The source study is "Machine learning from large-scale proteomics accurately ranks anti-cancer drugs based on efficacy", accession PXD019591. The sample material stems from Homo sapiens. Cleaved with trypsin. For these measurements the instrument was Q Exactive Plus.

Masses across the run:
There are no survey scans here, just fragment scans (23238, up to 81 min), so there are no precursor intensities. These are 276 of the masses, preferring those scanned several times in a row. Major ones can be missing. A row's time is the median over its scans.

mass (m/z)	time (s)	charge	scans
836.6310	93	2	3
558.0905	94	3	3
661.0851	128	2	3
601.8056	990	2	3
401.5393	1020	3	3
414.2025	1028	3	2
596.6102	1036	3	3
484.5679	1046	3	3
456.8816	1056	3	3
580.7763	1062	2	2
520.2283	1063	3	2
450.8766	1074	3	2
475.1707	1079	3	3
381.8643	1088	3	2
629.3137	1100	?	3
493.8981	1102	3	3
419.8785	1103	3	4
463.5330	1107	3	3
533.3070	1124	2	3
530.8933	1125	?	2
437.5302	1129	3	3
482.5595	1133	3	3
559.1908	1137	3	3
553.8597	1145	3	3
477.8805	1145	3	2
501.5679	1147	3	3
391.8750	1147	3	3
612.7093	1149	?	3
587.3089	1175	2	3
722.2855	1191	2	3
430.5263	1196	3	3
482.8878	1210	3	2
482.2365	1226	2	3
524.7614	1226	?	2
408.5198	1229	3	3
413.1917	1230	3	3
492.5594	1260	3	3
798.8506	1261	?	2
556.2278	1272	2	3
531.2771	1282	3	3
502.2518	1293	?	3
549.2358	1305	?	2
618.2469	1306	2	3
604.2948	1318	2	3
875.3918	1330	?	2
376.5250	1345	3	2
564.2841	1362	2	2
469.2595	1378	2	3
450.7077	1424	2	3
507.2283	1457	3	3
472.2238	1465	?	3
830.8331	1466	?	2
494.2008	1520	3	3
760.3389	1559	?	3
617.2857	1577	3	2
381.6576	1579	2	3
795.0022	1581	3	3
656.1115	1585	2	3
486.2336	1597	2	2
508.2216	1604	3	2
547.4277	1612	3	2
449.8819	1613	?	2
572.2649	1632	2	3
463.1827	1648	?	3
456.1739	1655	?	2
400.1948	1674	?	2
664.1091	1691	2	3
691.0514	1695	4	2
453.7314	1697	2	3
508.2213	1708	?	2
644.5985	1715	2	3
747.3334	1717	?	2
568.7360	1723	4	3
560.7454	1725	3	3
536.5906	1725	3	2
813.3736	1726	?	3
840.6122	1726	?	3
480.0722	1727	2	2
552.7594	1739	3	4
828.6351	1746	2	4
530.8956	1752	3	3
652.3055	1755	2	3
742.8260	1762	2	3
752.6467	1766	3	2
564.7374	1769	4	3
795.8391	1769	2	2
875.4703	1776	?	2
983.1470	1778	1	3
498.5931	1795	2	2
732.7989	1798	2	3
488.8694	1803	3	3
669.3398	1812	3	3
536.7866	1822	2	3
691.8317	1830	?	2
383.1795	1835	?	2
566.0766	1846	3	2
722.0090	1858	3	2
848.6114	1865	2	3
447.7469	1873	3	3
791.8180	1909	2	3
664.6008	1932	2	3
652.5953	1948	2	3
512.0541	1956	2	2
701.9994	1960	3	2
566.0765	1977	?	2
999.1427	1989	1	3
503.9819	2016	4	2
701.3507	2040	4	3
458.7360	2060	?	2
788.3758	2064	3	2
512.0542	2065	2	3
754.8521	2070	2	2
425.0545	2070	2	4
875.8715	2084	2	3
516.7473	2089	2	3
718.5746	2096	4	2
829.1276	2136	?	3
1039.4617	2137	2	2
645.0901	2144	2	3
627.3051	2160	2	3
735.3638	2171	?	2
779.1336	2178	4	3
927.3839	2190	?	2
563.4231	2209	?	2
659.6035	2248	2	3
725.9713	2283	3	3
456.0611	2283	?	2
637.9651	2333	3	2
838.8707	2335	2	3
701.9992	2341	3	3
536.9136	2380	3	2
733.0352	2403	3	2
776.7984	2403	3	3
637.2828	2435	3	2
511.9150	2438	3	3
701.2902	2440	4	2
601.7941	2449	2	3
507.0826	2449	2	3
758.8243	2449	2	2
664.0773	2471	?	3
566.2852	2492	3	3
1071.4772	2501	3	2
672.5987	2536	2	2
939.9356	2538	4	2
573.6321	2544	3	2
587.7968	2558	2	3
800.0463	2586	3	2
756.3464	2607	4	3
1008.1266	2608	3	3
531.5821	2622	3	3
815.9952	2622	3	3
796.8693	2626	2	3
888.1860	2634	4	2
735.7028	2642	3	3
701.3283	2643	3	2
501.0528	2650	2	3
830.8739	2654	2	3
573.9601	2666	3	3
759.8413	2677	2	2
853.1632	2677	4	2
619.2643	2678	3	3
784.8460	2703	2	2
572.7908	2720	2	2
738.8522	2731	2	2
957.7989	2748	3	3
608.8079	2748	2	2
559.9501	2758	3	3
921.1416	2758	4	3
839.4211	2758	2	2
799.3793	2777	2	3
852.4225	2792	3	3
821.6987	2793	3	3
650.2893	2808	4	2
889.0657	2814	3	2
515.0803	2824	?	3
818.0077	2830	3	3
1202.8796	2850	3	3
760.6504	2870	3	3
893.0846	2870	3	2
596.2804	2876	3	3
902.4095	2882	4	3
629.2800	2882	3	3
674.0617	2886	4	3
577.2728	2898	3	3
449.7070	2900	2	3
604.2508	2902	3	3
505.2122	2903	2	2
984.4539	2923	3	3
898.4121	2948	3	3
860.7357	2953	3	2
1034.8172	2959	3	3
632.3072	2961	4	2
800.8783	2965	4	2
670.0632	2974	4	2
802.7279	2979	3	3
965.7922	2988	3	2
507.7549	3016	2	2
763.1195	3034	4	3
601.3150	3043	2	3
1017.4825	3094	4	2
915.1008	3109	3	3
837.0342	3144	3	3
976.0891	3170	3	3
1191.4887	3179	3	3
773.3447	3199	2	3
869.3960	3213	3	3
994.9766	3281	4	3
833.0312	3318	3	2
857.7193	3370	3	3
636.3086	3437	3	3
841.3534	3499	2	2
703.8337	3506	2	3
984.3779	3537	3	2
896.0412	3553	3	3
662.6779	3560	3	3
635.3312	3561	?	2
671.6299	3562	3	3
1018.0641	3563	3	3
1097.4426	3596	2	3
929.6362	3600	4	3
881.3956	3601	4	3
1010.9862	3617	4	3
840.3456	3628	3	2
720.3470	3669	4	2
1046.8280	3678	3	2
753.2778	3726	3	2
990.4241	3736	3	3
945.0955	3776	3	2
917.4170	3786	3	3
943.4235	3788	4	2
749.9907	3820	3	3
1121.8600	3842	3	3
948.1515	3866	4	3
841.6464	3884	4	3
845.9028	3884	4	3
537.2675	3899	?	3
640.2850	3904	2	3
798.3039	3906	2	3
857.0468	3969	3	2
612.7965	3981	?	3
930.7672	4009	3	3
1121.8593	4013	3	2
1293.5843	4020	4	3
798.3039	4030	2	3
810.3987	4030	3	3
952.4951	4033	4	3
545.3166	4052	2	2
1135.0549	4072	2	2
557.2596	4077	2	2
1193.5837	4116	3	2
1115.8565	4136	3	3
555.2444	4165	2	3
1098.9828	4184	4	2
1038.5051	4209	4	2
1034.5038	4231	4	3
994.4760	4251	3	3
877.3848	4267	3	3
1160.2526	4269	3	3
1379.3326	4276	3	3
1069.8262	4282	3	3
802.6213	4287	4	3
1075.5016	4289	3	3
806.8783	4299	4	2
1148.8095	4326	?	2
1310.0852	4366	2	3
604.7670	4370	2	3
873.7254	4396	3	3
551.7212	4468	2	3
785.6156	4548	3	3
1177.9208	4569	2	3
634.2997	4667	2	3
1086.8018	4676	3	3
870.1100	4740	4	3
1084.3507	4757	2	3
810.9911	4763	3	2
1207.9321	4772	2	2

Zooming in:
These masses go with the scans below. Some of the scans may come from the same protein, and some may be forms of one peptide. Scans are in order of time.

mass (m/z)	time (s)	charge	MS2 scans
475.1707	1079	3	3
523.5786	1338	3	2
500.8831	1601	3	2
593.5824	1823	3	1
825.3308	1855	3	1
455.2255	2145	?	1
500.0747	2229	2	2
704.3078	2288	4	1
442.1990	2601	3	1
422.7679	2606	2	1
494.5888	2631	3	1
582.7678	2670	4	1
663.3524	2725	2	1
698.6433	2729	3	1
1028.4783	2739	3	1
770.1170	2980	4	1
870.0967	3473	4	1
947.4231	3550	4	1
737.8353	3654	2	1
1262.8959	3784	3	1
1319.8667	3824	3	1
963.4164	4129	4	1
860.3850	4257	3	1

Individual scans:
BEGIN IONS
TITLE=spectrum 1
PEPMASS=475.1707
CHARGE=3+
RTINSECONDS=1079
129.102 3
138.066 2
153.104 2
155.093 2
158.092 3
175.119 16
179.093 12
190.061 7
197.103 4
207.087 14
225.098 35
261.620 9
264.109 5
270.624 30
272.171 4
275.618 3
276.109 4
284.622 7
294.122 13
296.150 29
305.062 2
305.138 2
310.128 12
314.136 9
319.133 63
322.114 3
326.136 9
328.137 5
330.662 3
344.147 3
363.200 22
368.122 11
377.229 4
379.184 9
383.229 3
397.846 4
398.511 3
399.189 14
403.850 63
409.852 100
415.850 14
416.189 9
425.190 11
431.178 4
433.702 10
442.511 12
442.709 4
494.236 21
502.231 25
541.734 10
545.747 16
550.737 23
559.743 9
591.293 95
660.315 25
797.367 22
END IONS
Candidates, best first:
#1 HS[Phospho]HSHS[Phospho]PMSTR (probable)
#2 HSHS[Phospho]HS[Phospho]PMSTR (unlikely)
Protein: Transformer-2 protein homolog beta (TRA2B, P62995)
Identified fragments, taking the likeliest candidate: 158.092 y1-NH3+, 175.119 y1+, 207.087 b2-H3PO4+, 284.622 b5-H3PO4++, 296.150 y5++, 305.062 b2+, 330.662 y6-H3PO4++, 344.147 b3-H3PO4+, 363.200 y3+, 368.122 b6-H3PO4++, 399.189 y7-H3PO4++, 431.178 b4-H3PO4+, 442.511 parent-H3PO4+++, 442.709 y8-H3PO4++, 494.236 y4+, 591.293 y5+, 660.315 y6-H3PO4+, 797.367 y7-H3PO4+

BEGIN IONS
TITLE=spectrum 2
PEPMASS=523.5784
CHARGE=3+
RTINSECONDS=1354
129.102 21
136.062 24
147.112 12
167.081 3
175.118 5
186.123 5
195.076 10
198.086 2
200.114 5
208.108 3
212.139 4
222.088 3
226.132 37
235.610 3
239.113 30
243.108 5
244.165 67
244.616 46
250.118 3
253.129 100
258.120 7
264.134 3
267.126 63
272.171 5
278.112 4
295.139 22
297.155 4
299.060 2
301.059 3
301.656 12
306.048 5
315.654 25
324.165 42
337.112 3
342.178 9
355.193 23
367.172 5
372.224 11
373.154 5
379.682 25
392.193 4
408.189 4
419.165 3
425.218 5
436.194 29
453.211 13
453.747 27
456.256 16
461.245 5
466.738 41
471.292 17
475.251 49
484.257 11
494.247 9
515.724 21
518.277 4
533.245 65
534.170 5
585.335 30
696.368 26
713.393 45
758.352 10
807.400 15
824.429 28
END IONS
Candidates, best first:
#1 THQS[Phospho]PPQQNVQPK (confident)
Protein: Bromodomain-containing protein 4 (BRD4, O60885)
Identified fragments: 129.102 y1-H2O+, 147.112 y1+, 239.113 b2+, 243.108 int. QN, 244.165 y2+, 267.126 b5-H3PO4++, 315.654 b6-H3PO4++, 342.178 int. QNV, 355.193 y3-NH3+, 367.172 b3+, 372.224 y3+, 379.682 b7-H3PO4++, 436.194 b4-H3PO4+, 461.245 y8-NH3++, 471.292 y4+, 518.277 y9++, 533.245 b5-H3PO4+, 534.170 b4+, 585.335 y5+, 696.368 y6-NH3+, 713.393 y6+, 758.352 b7-H3PO4+, 824.429 y7-NH3+

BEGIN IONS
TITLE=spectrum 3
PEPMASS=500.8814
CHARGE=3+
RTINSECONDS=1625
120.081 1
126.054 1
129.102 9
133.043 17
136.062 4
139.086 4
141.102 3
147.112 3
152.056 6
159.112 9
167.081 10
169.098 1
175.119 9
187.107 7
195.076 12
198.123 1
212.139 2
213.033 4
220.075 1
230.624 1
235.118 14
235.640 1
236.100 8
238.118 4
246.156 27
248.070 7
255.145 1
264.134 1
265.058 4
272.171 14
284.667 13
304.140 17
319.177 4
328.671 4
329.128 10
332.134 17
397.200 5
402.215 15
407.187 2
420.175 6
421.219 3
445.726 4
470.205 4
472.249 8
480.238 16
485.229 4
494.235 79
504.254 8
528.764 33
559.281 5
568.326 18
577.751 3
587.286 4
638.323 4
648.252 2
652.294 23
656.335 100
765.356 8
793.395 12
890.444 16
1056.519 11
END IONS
Candidates, best first:
#1 VSC[Carbamidomethyl]PS[Phospho]PHPSPEAR (confident)
Protein: Peripheral-type benzodiazepine receptor-associated protein 1 (TSPOAP1, O95153)
Identified fragments: 133.043 Imm-C(cam), 159.112 a2+, 169.098 b2-H2O+, 175.119 y1+, 187.107 b2+, 220.075 int. SC[Carbamidomethyl]-CO, 235.118 int. PH, 246.156 y2+, 248.070 int. SC[Carbamidomethyl], 265.058 int. PS[Phospho], 328.671 y6++, 329.128 b3-H2O+, 397.200 y7++, 445.726 y8++, 472.249 y4+, 480.238 y9-H3PO4++, 528.764 y10-H3PO4++, 559.281 y5+, 577.751 y10++, 638.323 y6-H2O+, 652.294 y12-H3PO4++, 656.335 y6+, 793.395 y7+, 890.444 y8+, 1056.519 y10-H3PO4+

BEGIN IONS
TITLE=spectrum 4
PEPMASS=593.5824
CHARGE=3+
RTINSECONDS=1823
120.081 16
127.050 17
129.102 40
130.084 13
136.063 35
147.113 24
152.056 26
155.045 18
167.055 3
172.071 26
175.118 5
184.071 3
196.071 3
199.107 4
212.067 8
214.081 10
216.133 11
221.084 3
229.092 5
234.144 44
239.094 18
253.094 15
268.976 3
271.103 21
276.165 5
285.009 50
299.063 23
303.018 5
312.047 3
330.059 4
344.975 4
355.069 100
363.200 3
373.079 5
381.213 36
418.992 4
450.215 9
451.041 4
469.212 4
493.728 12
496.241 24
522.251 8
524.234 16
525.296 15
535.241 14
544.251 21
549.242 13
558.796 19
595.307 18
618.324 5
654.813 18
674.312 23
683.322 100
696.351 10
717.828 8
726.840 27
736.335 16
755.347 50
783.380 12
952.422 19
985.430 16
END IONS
Candidates, best first:
#1 GNGSGGS[Phospho]RENSTVDFSK (likely)
#2 GNGSGGSRENS[Phospho]TVDFSK (unlikely)
Protein: Isoform 3 of Sodium bicarbonate cotransporter 3 (SLC4A7, Q9Y6M7-3) (or a close relative)
Identified fragments, taking the likeliest candidate: 120.081 Imm-F, 129.102 y1-H2O+, 130.084 y1-NH3+, 147.113 y1+, 155.045 b2-NH3+, 172.071 b2+, 212.067 b3-NH3+, 216.133 y2-H2O+, 229.092 b3+, 234.144 y2+, 363.200 y3-H2O+, 381.213 y3+, 496.241 y4+, 595.307 y5+, 654.813 y12-H3PO4++, 683.322 y13-H3PO4++, 696.351 y6+, 726.840 y14-H3PO4++, 755.347 y15-H3PO4++, 783.380 y7+

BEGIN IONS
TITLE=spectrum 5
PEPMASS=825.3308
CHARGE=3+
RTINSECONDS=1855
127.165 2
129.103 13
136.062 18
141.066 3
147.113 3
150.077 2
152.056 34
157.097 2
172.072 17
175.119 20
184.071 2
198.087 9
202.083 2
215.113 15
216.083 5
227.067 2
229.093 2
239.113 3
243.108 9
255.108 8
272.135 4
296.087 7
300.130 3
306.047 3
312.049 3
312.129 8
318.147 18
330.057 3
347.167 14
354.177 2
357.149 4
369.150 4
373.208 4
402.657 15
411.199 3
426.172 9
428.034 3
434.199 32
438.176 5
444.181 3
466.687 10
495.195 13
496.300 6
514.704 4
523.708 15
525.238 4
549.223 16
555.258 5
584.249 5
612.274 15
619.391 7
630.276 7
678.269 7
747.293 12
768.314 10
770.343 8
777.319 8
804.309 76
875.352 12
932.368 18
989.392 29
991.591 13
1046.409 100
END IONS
Candidates, best first:
#1 GGGAGGSSVGTGGGGTGGVGGGAGS[Phospho]EDSGDR (confident)
Protein: E3 ubiquitin-protein ligase RING1 (RING1, Q06587)
Identified fragments: 129.103 int. VG-CO, 157.097 int. VG, 172.072 b3+, 175.119 y1+, 184.071 int. GGS-H2O, 202.083 int. GGS, 215.113 a4+, 229.093 int. GGGG, 243.108 b4+, 272.135 y2-H2O+, 300.130 b5+, 347.167 y3+, 357.149 b6+, 402.657 y8-H3PO4++, 426.172 b7-H2O+, 434.199 y4+, 438.176 y9-H3PO4++, 444.181 b7+, 466.687 y10-H3PO4++, 495.195 y11-H3PO4++, 523.708 y12-H3PO4++, 549.223 y5+, 612.274 b9-H2O+, 678.269 y6+, 747.293 y7-H3PO4+, 768.314 y28+++, 770.343 b11-H2O+, 804.309 y8-H3PO4+, 875.352 y9-H3PO4+, 932.368 y10-H3PO4+, 989.392 y11-H3PO4+, 1046.409 y12-H3PO4+

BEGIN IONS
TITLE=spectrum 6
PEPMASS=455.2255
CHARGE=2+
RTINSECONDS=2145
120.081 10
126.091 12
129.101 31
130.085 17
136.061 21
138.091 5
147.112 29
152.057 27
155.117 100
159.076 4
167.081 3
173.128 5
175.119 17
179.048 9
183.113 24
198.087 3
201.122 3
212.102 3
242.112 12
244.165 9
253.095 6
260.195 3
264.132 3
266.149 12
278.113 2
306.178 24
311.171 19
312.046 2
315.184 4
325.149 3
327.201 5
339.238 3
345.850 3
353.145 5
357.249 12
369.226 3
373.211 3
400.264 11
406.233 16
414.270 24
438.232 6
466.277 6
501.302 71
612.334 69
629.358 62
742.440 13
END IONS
Candidates, best first:
#1 S[Phospho]IQSGPLK (confident)
Protein: MICOS complex subunit MIC60 (IMMT, Q16891)
Identified fragments: 129.101 y1-H2O+, 130.085 y1-NH3+, 147.112 y1+, 183.113 b2-H3PO4+, 242.112 int. SGP, 253.095 a2+, 260.195 y2+, 306.178 y6-H2O++, 311.171 b3-H3PO4+, 315.184 y6++, 339.238 y3-H2O+, 357.249 y3+, 406.233 parent-H3PO4++, 414.270 y4+, 501.302 y5+, 612.334 y6-NH3+, 629.358 y6+, 742.440 y7+

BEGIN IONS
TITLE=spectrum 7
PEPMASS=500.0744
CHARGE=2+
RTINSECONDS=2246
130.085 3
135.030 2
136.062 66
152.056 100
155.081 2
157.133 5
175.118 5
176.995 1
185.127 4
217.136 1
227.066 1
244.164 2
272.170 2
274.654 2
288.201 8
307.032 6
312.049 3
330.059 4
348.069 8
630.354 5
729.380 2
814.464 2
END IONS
Candidates, best first: no peptide assigned

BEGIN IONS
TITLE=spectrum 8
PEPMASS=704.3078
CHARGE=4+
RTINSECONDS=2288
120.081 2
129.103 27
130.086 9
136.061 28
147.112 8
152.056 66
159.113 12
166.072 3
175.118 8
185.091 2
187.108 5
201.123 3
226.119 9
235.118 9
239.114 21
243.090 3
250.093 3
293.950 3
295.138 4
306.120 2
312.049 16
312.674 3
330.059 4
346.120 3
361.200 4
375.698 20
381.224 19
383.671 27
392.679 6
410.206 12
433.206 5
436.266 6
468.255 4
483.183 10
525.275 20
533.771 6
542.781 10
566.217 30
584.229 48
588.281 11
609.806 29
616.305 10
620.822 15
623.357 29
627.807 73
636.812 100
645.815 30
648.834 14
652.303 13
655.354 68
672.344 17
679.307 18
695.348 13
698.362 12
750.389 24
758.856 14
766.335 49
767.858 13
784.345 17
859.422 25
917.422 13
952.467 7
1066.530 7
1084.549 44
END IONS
Candidates, best first:
#1 HTEDTISVASSLHSS[Phospho]PPAS[Phospho]PQGSPHK (possible)
#2 HTEDTISVAS[Phospho]SLHSSPPAS[Phospho]PQGSPHK (unlikely)
#3 HTEDTISVASS[Phospho]LHSSPPAS[Phospho]PQGSPHK (unlikely)
#4 HTEDTISVASSLHS[Phospho]SPPAS[Phospho]PQGSPHK (unlikely)
Protein: Rap guanine nucleotide exchange factor 6 (RAPGEF6, Q8TEU7)
Identified fragments, taking the likeliest candidate: 129.103 y1-H2O+, 130.086 y1-NH3+, 147.112 y1+, 226.119 y4-NH3++, 239.114 b2+, 375.698 y7++, 381.224 y3+, 383.671 b7-H2O++, 392.679 b7++, 410.206 y8-H3PO4++, 433.206 b8-H2O++, 468.255 y4+, 483.183 b4+, 525.275 y5+, 542.781 y11-H3PO4++, 566.217 b5-H2O+, 584.229 b5+, 679.307 b6-H2O+, 750.389 y7+, 766.335 b7-H2O+, 767.858 b15-H3PO4++, 784.345 b7+, 917.422 y18-H3PO4++, 1084.549 y11-H3PO4+

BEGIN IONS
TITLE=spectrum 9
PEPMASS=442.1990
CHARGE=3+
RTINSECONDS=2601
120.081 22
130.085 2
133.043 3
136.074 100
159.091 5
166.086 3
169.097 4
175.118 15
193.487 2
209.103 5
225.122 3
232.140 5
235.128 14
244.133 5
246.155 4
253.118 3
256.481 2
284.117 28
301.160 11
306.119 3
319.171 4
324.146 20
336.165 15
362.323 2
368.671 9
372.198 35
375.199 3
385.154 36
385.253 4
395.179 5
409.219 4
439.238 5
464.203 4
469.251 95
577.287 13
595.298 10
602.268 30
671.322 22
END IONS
Candidates, best first:
#1 WHASLYPAS[Phospho]GR (confident)
Protein: Eukaryotic translation initiation factor 4E transporter (EIF4ENIF1, Q9NRA8)
Identified fragments: 136.074 Imm-Y, 159.091 Imm-W, 169.097 int. PA, 175.118 y1+, 209.103 int. HA, 232.140 y2+, 235.128 y5-H3PO4++, 284.117 y5++, 301.160 y3-H3PO4+, 324.146 b2+, 372.198 y4-H3PO4+, 395.179 b3+, 409.219 int. HASL, 464.203 b4-H2O+, 469.251 y5-H3PO4+, 577.287 b5-H2O+, 595.298 b5+

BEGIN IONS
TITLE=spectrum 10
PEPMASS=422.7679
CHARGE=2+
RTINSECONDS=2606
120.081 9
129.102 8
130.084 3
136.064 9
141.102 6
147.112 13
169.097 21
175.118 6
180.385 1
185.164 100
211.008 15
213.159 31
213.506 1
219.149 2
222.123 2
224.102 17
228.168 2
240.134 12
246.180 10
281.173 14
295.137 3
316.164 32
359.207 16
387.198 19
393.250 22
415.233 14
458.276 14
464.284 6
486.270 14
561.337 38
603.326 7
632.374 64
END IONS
Candidates, best first:
#1 VIAPAFVK (confident)
Protein: Enolase 1 (ENO1, P00924, Saccharomyces cerevisiae), a common contaminant
Identified fragments: 120.081 Imm-F, 129.102 y1-H2O+, 130.084 y1-NH3+, 141.102 int. AP-CO, 147.112 y1+, 169.097 int. AP, 185.164 a2+, 213.159 b2+, 228.168 y2-H2O+, 240.134 int. APA, 246.180 y2+, 281.173 y5++, 316.164 int. PAF, 393.250 y3+, 415.233 int. PAFV, 464.284 y4+, 561.337 y5+, 632.374 y6+

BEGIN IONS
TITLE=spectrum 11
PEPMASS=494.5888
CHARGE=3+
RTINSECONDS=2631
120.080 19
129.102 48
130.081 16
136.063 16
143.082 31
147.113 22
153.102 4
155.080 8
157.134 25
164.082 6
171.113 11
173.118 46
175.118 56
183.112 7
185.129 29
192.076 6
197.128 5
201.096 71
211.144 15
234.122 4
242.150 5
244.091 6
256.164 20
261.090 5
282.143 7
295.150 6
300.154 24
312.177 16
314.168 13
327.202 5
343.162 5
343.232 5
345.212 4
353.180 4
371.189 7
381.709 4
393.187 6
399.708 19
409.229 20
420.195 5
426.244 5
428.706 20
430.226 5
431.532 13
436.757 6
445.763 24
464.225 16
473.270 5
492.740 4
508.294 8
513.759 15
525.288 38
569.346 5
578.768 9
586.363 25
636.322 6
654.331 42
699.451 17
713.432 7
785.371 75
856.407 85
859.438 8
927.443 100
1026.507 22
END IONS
Candidates, best first:
#1 AALAEVAAMENVHR (confident)
Protein: HMG box transcription factor BBX (BBX, Q8WY36)
Identified fragments: 143.082 b2+, 157.134 int. AL-CO, 171.113 int. VA, 175.118 y1+, 185.129 int. AL, 242.150 int. VAA, 244.091 int. EN, 256.164 b3+, 261.090 int. ME, 282.143 int. AEV-H2O, 295.150 y2-NH3+, 300.154 int. AEV, 312.177 y2+, 314.168 int. LAE, 327.202 b4+, 343.162 int. ENV, 371.189 int. AEVA, 393.187 y6++, 420.195 y7-NH3++, 428.706 y7++, 464.225 y8++, 513.759 y9++, 525.288 y4+, 636.322 y5-H2O+, 654.331 y5+, 785.371 y6+, 856.407 y7+, 927.443 y8+, 1026.507 y9+

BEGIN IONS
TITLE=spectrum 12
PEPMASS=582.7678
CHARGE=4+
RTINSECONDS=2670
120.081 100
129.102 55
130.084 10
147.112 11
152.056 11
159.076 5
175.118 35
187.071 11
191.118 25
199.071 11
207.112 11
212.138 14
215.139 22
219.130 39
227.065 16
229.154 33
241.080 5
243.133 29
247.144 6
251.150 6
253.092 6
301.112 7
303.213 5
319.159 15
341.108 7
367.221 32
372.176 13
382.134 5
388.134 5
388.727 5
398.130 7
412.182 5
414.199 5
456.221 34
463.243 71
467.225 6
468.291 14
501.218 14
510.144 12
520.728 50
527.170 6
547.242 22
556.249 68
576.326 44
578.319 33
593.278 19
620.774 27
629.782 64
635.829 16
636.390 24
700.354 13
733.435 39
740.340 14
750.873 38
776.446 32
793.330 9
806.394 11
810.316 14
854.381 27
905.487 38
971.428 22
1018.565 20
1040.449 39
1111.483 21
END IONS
Candidates, best first:
#1 IEEELGDNAVFAGENFHHGDK (confident)
Protein: Enolase 1 (ENO1, P00924, Saccharomyces cerevisiae), a common contaminant
Identified fragments: 120.081 Imm-F, 129.102 y1-H2O+, 147.112 y1+, 159.076 int. GE-CO, 187.071 int. GE, 215.139 a2+, 243.133 b2+, 247.144 int. VF, 301.112 int. DNA, 319.159 y3+, 372.176 b3+, 388.134 int. EEE, 456.221 y4+, 501.218 b4+, 520.728 y9++, 547.242 y10-H2O++, 556.249 y10++, 593.278 y5+, 620.774 y11-H2O++, 629.782 y11++, 740.340 y6+, 854.381 y7+, 971.428 b9+, 1040.449 y9+, 1111.483 y10+

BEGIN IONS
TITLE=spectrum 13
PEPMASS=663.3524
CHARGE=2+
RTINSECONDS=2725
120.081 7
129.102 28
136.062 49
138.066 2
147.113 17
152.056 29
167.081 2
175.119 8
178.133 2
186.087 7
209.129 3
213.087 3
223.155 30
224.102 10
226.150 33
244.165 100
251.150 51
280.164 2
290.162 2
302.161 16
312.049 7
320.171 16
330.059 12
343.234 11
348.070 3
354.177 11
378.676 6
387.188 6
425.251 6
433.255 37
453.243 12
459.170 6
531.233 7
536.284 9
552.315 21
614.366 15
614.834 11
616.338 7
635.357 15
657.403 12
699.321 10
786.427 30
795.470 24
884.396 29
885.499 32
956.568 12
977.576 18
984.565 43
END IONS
Candidates, best first:
#1 HLS[Phospho]LPAGQVVPK (confident)
Protein: Hyccin 2 (HYCC2, Q8IXS8)
Identified fragments: 129.102 y1-H2O+, 147.113 y1+, 186.087 int. GQ, 223.155 a2+, 244.165 y2+, 251.150 b2+, 320.171 b3-H3PO4+, 343.234 y3+, 354.177 int. PAGQ, 378.676 b7++, 433.255 b4-H3PO4+, 453.243 int. PAGQV, 531.233 b4+, 552.315 int. PAGQVV, 614.366 parent-H3PO4++, 699.321 b6+, 786.427 b8-H3PO4+, 795.470 y8+, 884.396 b8+, 885.499 b9-H3PO4+, 977.576 y10-H3PO4+, 984.565 b10-H3PO4+

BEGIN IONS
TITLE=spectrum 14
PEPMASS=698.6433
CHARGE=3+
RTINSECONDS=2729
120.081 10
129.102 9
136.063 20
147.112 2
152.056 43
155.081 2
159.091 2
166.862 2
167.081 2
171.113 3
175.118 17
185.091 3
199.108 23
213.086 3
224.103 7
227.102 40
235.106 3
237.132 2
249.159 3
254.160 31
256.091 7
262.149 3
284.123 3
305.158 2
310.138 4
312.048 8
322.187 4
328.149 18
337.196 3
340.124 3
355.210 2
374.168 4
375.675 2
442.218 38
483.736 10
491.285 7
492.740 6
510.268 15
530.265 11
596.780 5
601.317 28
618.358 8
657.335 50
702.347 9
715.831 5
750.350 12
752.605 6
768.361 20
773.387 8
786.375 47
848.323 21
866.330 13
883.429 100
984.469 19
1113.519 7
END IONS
Candidates, best first:
#1 RPTSTSSS[Phospho]PETPEFSTFR (possible)
#2 RPTS[Phospho]TSSSPETPEFSTFR (unlikely)
#3 RPTSTSS[Phospho]SPETPEFSTFR (unlikely)
#4 RPTSTS[Phospho]SSPETPEFSTFR (unlikely)
Protein: Protein HIDE1 (HIDE1, A8MVS5)
Identified fragments, taking the likeliest candidate: 120.081 Imm-F, 171.113 int. PT-CO, 175.118 y1+, 199.108 int. PT, 227.102 int. PE, 235.106 int. FS, 237.132 b2-NH3+, 254.160 b2+, 305.158 y2-NH3+, 310.138 int. PET-H2O, 322.187 y2+, 328.149 int. PET, 337.196 b3-H2O+, 355.210 b3+, 374.168 int. PEF, 442.218 y7++, 483.736 y8-H2O++, 492.740 y8++, 510.268 y4+, 596.780 y10-H2O++, 657.335 y5+, 768.361 y6-H2O+, 786.375 y6+, 866.330 b8-H2O+, 883.429 y7+, 984.469 y8+, 1113.519 y9+

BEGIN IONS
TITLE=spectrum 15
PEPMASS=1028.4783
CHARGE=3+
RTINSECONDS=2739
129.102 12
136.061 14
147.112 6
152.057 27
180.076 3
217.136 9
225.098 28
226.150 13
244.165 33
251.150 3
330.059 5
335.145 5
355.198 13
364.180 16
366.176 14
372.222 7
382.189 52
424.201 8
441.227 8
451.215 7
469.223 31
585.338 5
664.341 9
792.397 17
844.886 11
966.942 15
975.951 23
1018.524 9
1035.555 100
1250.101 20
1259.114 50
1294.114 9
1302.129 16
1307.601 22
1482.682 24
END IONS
Relative to scan 2, this peptide measures about 1514.70 Da heavier. Shared peaks include that scan's y1+, y2+, y3+ and y5+.
Candidates, best first:
#1 MIHSPQMSQFQSLTHQS[Phospho]PPQQNVQPK (likely)
#2 MIHSPQMSQFQS[Phospho]LTHQSPPQQNVQPK (unlikely)
#3 MIHSPQMS[Phospho]QFQSLTHQSPPQQNVQPK (unlikely)
#4 MIHSPQMSQFQSLT[Phospho]HQSPPQQNVQPK (unlikely)
Protein: Bromodomain-containing protein 4 (BRD4, O60885)
Identified fragments, taking the likeliest candidate: 129.102 y1-H2O+, 147.112 y1+, 217.136 a2+, 225.098 int. HS, 244.165 y2+, 251.150 int. IH, 355.198 y3-NH3+, 364.180 b3-H2O+, 372.222 y3+, 382.189 b3+, 441.227 a4+, 451.215 b4-H2O+, 469.223 b4+, 585.338 y5+, 664.341 int. PPQQNV, 975.951 b17-H3PO4++, 1018.524 y9-NH3+, 1035.555 y9+, 1259.114 y22-H3PO4++

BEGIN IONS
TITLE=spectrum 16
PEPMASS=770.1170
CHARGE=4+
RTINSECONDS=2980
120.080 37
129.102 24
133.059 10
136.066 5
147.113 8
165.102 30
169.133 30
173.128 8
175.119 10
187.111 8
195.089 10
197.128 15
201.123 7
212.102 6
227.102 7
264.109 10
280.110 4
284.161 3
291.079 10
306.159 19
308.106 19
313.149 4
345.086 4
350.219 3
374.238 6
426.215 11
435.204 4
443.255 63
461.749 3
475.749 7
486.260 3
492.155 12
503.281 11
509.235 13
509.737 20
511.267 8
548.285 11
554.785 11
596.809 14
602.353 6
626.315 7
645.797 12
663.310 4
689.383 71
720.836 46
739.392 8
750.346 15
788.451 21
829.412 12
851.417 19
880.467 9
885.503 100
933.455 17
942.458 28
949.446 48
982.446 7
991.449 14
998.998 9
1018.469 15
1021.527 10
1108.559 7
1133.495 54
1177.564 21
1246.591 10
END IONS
Candidates, best first:
#1 VKEEHLDVASPDKAS[Phospho]S[Phospho]PELPVSVENIK (probable)
Protein: Lethal(3)malignant brain tumor-like protein 2 (L3MBTL2, Q969R5)
Identified fragments: 129.102 y1-H2O+, 147.113 y1+, 284.161 int. PVS, 374.238 y3+, 426.215 b7++, 443.255 y8++, 475.749 b8++, 486.260 b4+, 503.281 y4+, 509.235 int. EEHL, 511.267 b9++, 554.785 b10++, 602.353 y5+, 626.315 int. PVSVEN, 689.383 y6+, 788.451 y7+, 851.417 b7+, 885.503 y8+, 933.455 b8-NH3+, 991.449 b18-H3PO4++, 1021.527 b9+, 1108.559 b10+

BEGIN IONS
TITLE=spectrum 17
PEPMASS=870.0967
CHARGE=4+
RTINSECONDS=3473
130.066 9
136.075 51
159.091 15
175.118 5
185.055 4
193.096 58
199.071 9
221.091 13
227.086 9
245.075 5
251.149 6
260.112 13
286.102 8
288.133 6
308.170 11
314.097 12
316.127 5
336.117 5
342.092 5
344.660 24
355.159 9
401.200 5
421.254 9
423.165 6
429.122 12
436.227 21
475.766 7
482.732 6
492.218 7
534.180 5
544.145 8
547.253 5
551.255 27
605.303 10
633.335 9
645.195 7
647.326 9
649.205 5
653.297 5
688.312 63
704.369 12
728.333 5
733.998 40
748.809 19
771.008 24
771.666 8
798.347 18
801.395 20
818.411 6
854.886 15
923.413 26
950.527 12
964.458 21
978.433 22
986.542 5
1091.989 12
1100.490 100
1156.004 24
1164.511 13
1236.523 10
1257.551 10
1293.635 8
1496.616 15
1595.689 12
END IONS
Candidates, best first:
#1 GYDS[Phospho]EDDTWEPEQHLVNC[Carbamidomethyl]EEYIHDFNR (likely)
#2 GYDSEDDT[Phospho]WEPEQHLVNC[Carbamidomethyl]EEYIHDFNR (unlikely)
Protein: Chromodomain Y-like protein (CDYL, Q9Y232)
Identified fragments, taking the likeliest candidate: 136.075 Imm-Y, 159.091 Imm-W, 175.118 y1+, 193.096 a2+, 221.091 b2+, 245.075 int. ED, 251.149 int. HL, 288.133 int. TW, 316.127 int. WE, 336.117 b3+, 344.660 y5++, 355.159 int. PEQ, 401.200 y6++, 436.227 y3+, 482.732 y7++, 492.218 int. PEQH, 534.180 b5-H3PO4+, 547.253 y8++, 551.255 y4+, 605.303 int. PEQHL, 649.205 b6-H3PO4+, 688.312 y5+, 704.369 int. PEQHLV, 733.998 y17+++, 748.809 y11++, 798.347 y12++, 801.395 y6+, 854.886 y13++, 923.413 y14++, 964.458 y7+, 978.433 y15-H2O++, 1100.490 y17++, 1156.004 y18-H2O++, 1496.616 y11+, 1595.689 y12+

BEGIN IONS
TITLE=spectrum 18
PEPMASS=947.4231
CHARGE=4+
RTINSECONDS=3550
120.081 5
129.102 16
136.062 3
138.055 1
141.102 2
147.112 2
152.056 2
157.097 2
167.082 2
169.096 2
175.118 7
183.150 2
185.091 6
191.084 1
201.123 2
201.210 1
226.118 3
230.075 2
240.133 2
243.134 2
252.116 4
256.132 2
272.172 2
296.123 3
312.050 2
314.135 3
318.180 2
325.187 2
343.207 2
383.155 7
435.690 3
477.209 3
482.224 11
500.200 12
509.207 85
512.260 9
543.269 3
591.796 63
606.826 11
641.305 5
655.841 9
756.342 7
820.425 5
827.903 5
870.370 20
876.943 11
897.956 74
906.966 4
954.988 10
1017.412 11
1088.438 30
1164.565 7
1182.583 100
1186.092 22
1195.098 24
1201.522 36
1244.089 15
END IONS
Candidates, best first:
#1 HNLFEDNM[Oxidation]ALPS[Phospho]ESVS[Phospho]SLTDLKPPTGSNQASPAR (unlikely)
#2 HNLFEDNM[Oxidation]ALPSES[Phospho]VS[Phospho]SLTDLKPPTGSNQASPAR (unlikely)
#3 HNLFEDNM[Oxidation]ALPSES[Phospho]VSS[Phospho]LTDLKPPTGSNQASPAR (unlikely)
#4 HNLFEDNM[Oxidation]ALPS[Phospho]ESVSS[Phospho]LTDLKPPTGSNQASPAR (unlikely)
Protein: Protein Niban 1 (NIBAN1, Q9BZQ8)
Identified fragments, taking the likeliest candidate: 120.081 Imm-F, 141.102 int. PA-CO, 157.097 int. SP-CO, 167.082 int. SP-H2O, 169.096 int. PA, 175.118 y1+, 185.091 int. SP, 201.123 int. SL, 230.075 int. DN, 343.207 y3+, 435.690 b7++, 500.200 b8-H2O++, 509.207 b8++, 512.260 b4+, 543.269 y11++, 591.796 y12++, 641.305 b5+, 655.841 y13++, 820.425 y16++, 870.370 b7+, 954.988 y19-H3PO4++, 1017.412 b8+, 1088.438 b9+, 1164.565 y12-H2O+, 1182.583 y12+, 1201.522 b10+

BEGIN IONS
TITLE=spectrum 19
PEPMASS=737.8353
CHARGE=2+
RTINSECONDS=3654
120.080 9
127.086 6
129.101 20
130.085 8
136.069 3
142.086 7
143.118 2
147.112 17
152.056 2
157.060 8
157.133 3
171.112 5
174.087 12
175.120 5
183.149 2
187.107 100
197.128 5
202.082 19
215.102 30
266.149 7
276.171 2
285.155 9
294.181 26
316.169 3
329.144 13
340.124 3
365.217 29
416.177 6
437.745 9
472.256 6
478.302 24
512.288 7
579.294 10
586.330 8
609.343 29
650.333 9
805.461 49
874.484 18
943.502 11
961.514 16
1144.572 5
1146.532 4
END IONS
Candidates, best first:
#1 DVNSSS[Phospho]PVMLAFK (confident)
Protein: Translin-associated protein X (TSNAX, Q99598)
Identified fragments: 120.080 Imm-F, 129.101 y1-H2O+, 130.085 y1-NH3+, 147.112 y1+, 174.087 int. NS-CO, 187.107 a2+, 197.128 int. PV, 202.082 int. NS, 215.102 b2+, 276.171 y2-H2O+, 294.181 y2+, 316.169 int. MLA, 329.144 b3+, 365.217 y3+, 416.177 b4+, 437.745 y8-H3PO4++, 478.302 y4+, 512.288 int. PVMLA, 609.343 y5+, 805.461 y7+, 874.484 y8-H3PO4+, 961.514 y9-H3PO4+, 1146.532 y10+

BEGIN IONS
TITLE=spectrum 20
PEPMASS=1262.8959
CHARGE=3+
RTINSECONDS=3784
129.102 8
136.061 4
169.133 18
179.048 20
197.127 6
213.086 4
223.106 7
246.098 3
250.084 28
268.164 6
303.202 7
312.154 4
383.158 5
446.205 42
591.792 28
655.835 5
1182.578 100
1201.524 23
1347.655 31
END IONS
Candidates, best first:
#1 HNLFEDNM[Oxidation]ALPS[Phospho]ESVS[Phospho]SLTDLKPPTGSNQASPAR (unlikely)
#2 HNLFEDNM[Oxidation]ALPS[Phospho]ESVSS[Phospho]LTDLKPPTGSNQASPAR (unlikely)
#3 HNLFEDNM[Oxidation]ALPS[Phospho]ES[Phospho]VSSLTDLKPPTGSNQASPAR (unlikely)
#4 HNLFEDNM[Oxidation]ALPSES[Phospho]VSS[Phospho]LTDLKPPTGSNQASPAR (unlikely)
Protein: Protein Niban 1 (NIBAN1, Q9BZQ8), if the peptide is right
Identified fragments, taking the likeliest candidate: 312.154 b5-H2O++, 446.205 int. NM[Oxidation]AL, 591.792 y12++, 655.835 y13++, 1182.578 y12+, 1201.524 b10+

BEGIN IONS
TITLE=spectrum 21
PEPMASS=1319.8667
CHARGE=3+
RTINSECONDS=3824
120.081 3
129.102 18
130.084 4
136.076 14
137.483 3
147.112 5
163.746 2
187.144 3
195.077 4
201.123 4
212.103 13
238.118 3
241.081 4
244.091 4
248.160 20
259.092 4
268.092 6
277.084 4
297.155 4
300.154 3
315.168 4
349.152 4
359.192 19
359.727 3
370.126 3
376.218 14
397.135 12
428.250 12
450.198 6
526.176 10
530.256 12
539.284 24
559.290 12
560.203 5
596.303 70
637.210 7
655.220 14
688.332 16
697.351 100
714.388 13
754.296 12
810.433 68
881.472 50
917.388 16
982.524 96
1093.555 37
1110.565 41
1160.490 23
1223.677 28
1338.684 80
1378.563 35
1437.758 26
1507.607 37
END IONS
Candidates, best first:
#1 KGELMENDQDAM[Oxidation]EYS[Phospho]S[Phospho]EEEEVDLQTALTGYQTK (likely)
#2 KGELMENDQDAM[Oxidation]EY[Phospho]SS[Phospho]EEEEVDLQTALTGYQTK (unlikely)
#3 KGELMENDQDAM[Oxidation]EY[Phospho]S[Phospho]SEEEEVDLQTALTGYQTK (unlikely)
Protein: Probable ATP-dependent RNA helicase DDX46 (DDX46, Q7L014)
Identified fragments, taking the likeliest candidate: 129.102 y1-H2O+, 130.084 y1-NH3+, 136.076 Imm-Y, 147.112 y1+, 241.081 int. EE-H2O, 244.091 int. EN, 248.160 y2+, 259.092 int. EE, 277.084 int. M[Oxidation]E, 297.155 b3-H2O+, 300.154 int. GEL, 315.168 b3+, 349.152 int. GYQ, 359.192 y3-NH3+, 376.218 y3+, 428.250 b4+, 450.198 b8-H2O++, 539.284 y4+, 559.290 b5+, 596.303 y5+, 688.332 b6+, 697.351 y6+, 754.296 b13++, 810.433 y7+, 881.472 y8+, 982.524 y9+, 1093.555 y10-NH3+, 1110.565 y10+, 1160.490 b10+, 1223.677 y11+, 1338.684 y12+, 1378.563 b12+, 1437.758 y13+, 1507.607 b13+

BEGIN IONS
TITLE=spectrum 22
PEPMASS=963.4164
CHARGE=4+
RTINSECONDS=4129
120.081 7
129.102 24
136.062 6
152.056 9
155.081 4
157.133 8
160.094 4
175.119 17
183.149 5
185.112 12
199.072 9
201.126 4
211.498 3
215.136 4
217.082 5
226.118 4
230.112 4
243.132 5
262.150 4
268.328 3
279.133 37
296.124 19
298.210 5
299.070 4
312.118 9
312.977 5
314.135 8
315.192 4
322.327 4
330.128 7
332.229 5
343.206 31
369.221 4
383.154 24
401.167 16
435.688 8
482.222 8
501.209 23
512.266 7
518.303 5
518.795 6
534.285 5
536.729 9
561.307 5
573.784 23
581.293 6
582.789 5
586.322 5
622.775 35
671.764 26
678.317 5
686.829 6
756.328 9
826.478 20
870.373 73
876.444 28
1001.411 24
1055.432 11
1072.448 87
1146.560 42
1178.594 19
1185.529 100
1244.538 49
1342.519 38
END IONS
Candidates, best first:
#1 HNLFEDNMALPSES[Phospho]VSSLTDLKPPTGS[Phospho]NQAS[Phospho]PAR (unlikely)
#2 HNLFEDNMALPSESVS[Phospho]SLTDLKPPTGS[Phospho]NQAS[Phospho]PAR (unlikely)
#3 HNLFEDNMALPS[Phospho]ESVSSLTDLKPPTGS[Phospho]NQAS[Phospho]PAR (unlikely)
#4 HNLFEDNMALPSESVSS[Phospho]LTDLKPPTGS[Phospho]NQAS[Phospho]PAR (unlikely)
Protein: Protein Niban 1 (NIBAN1, Q9BZQ8), if the peptide is right
Identified fragments, taking the likeliest candidate: 120.081 Imm-F, 175.119 y1+, 199.072 int. SE-H2O, 215.136 int. LT, 217.082 int. SE, 296.124 int. PSE-H2O, 314.135 int. PSE, 343.206 y3+, 435.688 b7++, 501.209 b8++, 512.266 b4+, 536.729 b9++, 622.775 y12-H3PO4++, 671.764 y12++, 686.829 y13-H3PO4++, 756.328 b6+, 870.373 b7+, 1001.411 b8+, 1055.432 b9-NH3+, 1072.448 b9+, 1185.529 b10+, 1244.538 y12-H3PO4+, 1342.519 y12+

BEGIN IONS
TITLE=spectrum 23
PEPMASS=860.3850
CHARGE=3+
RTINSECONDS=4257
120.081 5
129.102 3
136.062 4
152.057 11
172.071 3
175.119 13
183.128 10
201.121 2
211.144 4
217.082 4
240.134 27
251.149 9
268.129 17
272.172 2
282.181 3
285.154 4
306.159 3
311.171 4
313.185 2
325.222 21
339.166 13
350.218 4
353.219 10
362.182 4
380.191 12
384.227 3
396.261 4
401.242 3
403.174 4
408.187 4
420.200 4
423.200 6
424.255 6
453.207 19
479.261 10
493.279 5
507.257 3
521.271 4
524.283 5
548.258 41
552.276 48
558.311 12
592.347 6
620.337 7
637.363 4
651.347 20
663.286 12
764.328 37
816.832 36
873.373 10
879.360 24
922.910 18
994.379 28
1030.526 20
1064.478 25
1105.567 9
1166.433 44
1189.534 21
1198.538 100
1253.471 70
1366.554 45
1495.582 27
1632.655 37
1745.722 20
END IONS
Candidates, best first:
#1 LS[Phospho]GLANVVLHELSGDDDTDQNMR (confident)
Protein: Golgin subfamily B member 1 (GOLGB1, Q14789)
Identified fragments: 175.119 y1+, 201.121 int. LS, 217.082 int. DT, 240.134 b3-H3PO4+, 251.149 int. LH, 285.154 int. ANV, 306.159 y2+, 313.185 int. NVV, 350.218 int. VLH, 353.219 b4-H3PO4+, 362.182 int. LHE-H2O, 380.191 int. LHE, 403.174 y3-NH3+, 420.200 y3+, 424.255 b5-H3PO4+, 479.261 int. VLHE, 493.279 int. LHEL, 548.258 y4+, 558.311 b11-H3PO4++, 637.363 b7-H3PO4+, 663.286 y5+, 764.328 y6+, 816.832 y14++, 873.373 y15++, 879.360 y7+, 922.910 y16++, 994.379 y8+, 1166.433 y10+, 1253.471 y11+, 1366.554 y12+, 1495.582 y13+, 1632.655 y14+, 1745.722 y15+

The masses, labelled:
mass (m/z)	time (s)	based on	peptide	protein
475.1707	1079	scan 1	HS[Phospho]HSHS[Phospho]PMSTR (site uncertain)	TRA2B
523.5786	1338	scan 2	THQS[Phospho]PPQQNVQPK	BRD4
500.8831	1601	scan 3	VSC[Carbamidomethyl]PS[Phospho]PHPSPEAR	TSPOAP1
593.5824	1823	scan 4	GNGSGGS[Phospho]RENSTVDFSK (site uncertain)	SLC4A7 (or a close relative)
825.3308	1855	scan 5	GGGAGGSSVGTGGGGTGGVGGGAGS[Phospho]EDSGDR	RING1
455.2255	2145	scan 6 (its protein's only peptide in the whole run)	S[Phospho]IQSGPLK	IMMT (rests on one peptide)
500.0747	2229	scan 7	unknown	-
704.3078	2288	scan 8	HTEDTISVASSLHSS[Phospho]PPAS[Phospho]PQGSPHK (site uncertain)	RAPGEF6
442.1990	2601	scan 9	WHASLYPAS[Phospho]GR	EIF4ENIF1
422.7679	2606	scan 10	VIAPAFVK	ENO1 of Saccharomyces cerevisiae, a contaminant
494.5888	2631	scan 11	AALAEVAAMENVHR	BBX
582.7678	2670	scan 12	IEEELGDNAVFAGENFHHGDK	ENO1 of Saccharomyces cerevisiae, a contaminant
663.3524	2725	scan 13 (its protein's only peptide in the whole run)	HLS[Phospho]LPAGQVVPK	HYCC2 (rests on one peptide)
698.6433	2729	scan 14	RPTSTSSS[Phospho]PETPEFSTFR (site uncertain)	HIDE1
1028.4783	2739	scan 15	MIHSPQMSQFQSLTHQS[Phospho]PPQQNVQPK (site uncertain)	BRD4
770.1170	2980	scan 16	VKEEHLDVASPDKAS[Phospho]S[Phospho]PELPVSVENIK	L3MBTL2
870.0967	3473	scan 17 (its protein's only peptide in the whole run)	GYDS[Phospho]EDDTWEPEQHLVNC[Carbamidomethyl]EEYIHDFNR (site uncertain)	CDYL (rests on one peptide)
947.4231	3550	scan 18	HNLFEDNM[Oxidation]ALPS[Phospho]ESVS[Phospho]SLTDLKPPTGSNQASPAR (site uncertain)	NIBAN1
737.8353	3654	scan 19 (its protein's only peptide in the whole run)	DVNSSS[Phospho]PVMLAFK	TSNAX (rests on one peptide)
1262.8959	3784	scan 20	HNLFEDNM[Oxidation]ALPS[Phospho]ESVS[Phospho]SLTDLKPPTGSNQASPAR (only a guess)	NIBAN1, if the peptide is right
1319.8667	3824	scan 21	KGELMENDQDAM[Oxidation]EYS[Phospho]S[Phospho]EEEEVDLQTALTGYQTK (site uncertain)	DDX46
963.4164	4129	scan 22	HNLFEDNMALPSES[Phospho]VSSLTDLKPPTGS[Phospho]NQAS[Phospho]PAR (only a guess)	NIBAN1, if the peptide is right
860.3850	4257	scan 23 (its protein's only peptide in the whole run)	LS[Phospho]GLANVVLHELSGDDDTDQNMR	GOLGB1 (rests on one peptide)

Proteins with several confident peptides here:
- Scans 2 and 15: 2 peptides of Bromodomain-containing protein 4 (BRD4, O60885). These scans cover residues 1067-1092 of its 1362 residues.
- Scans 10 and 12: 2 peptides of Enolase 1 (ENO1, P00924, Saccharomyces cerevisiae), a common contaminant. These scans cover residues 72-79 and 416-436 of its 437 residues.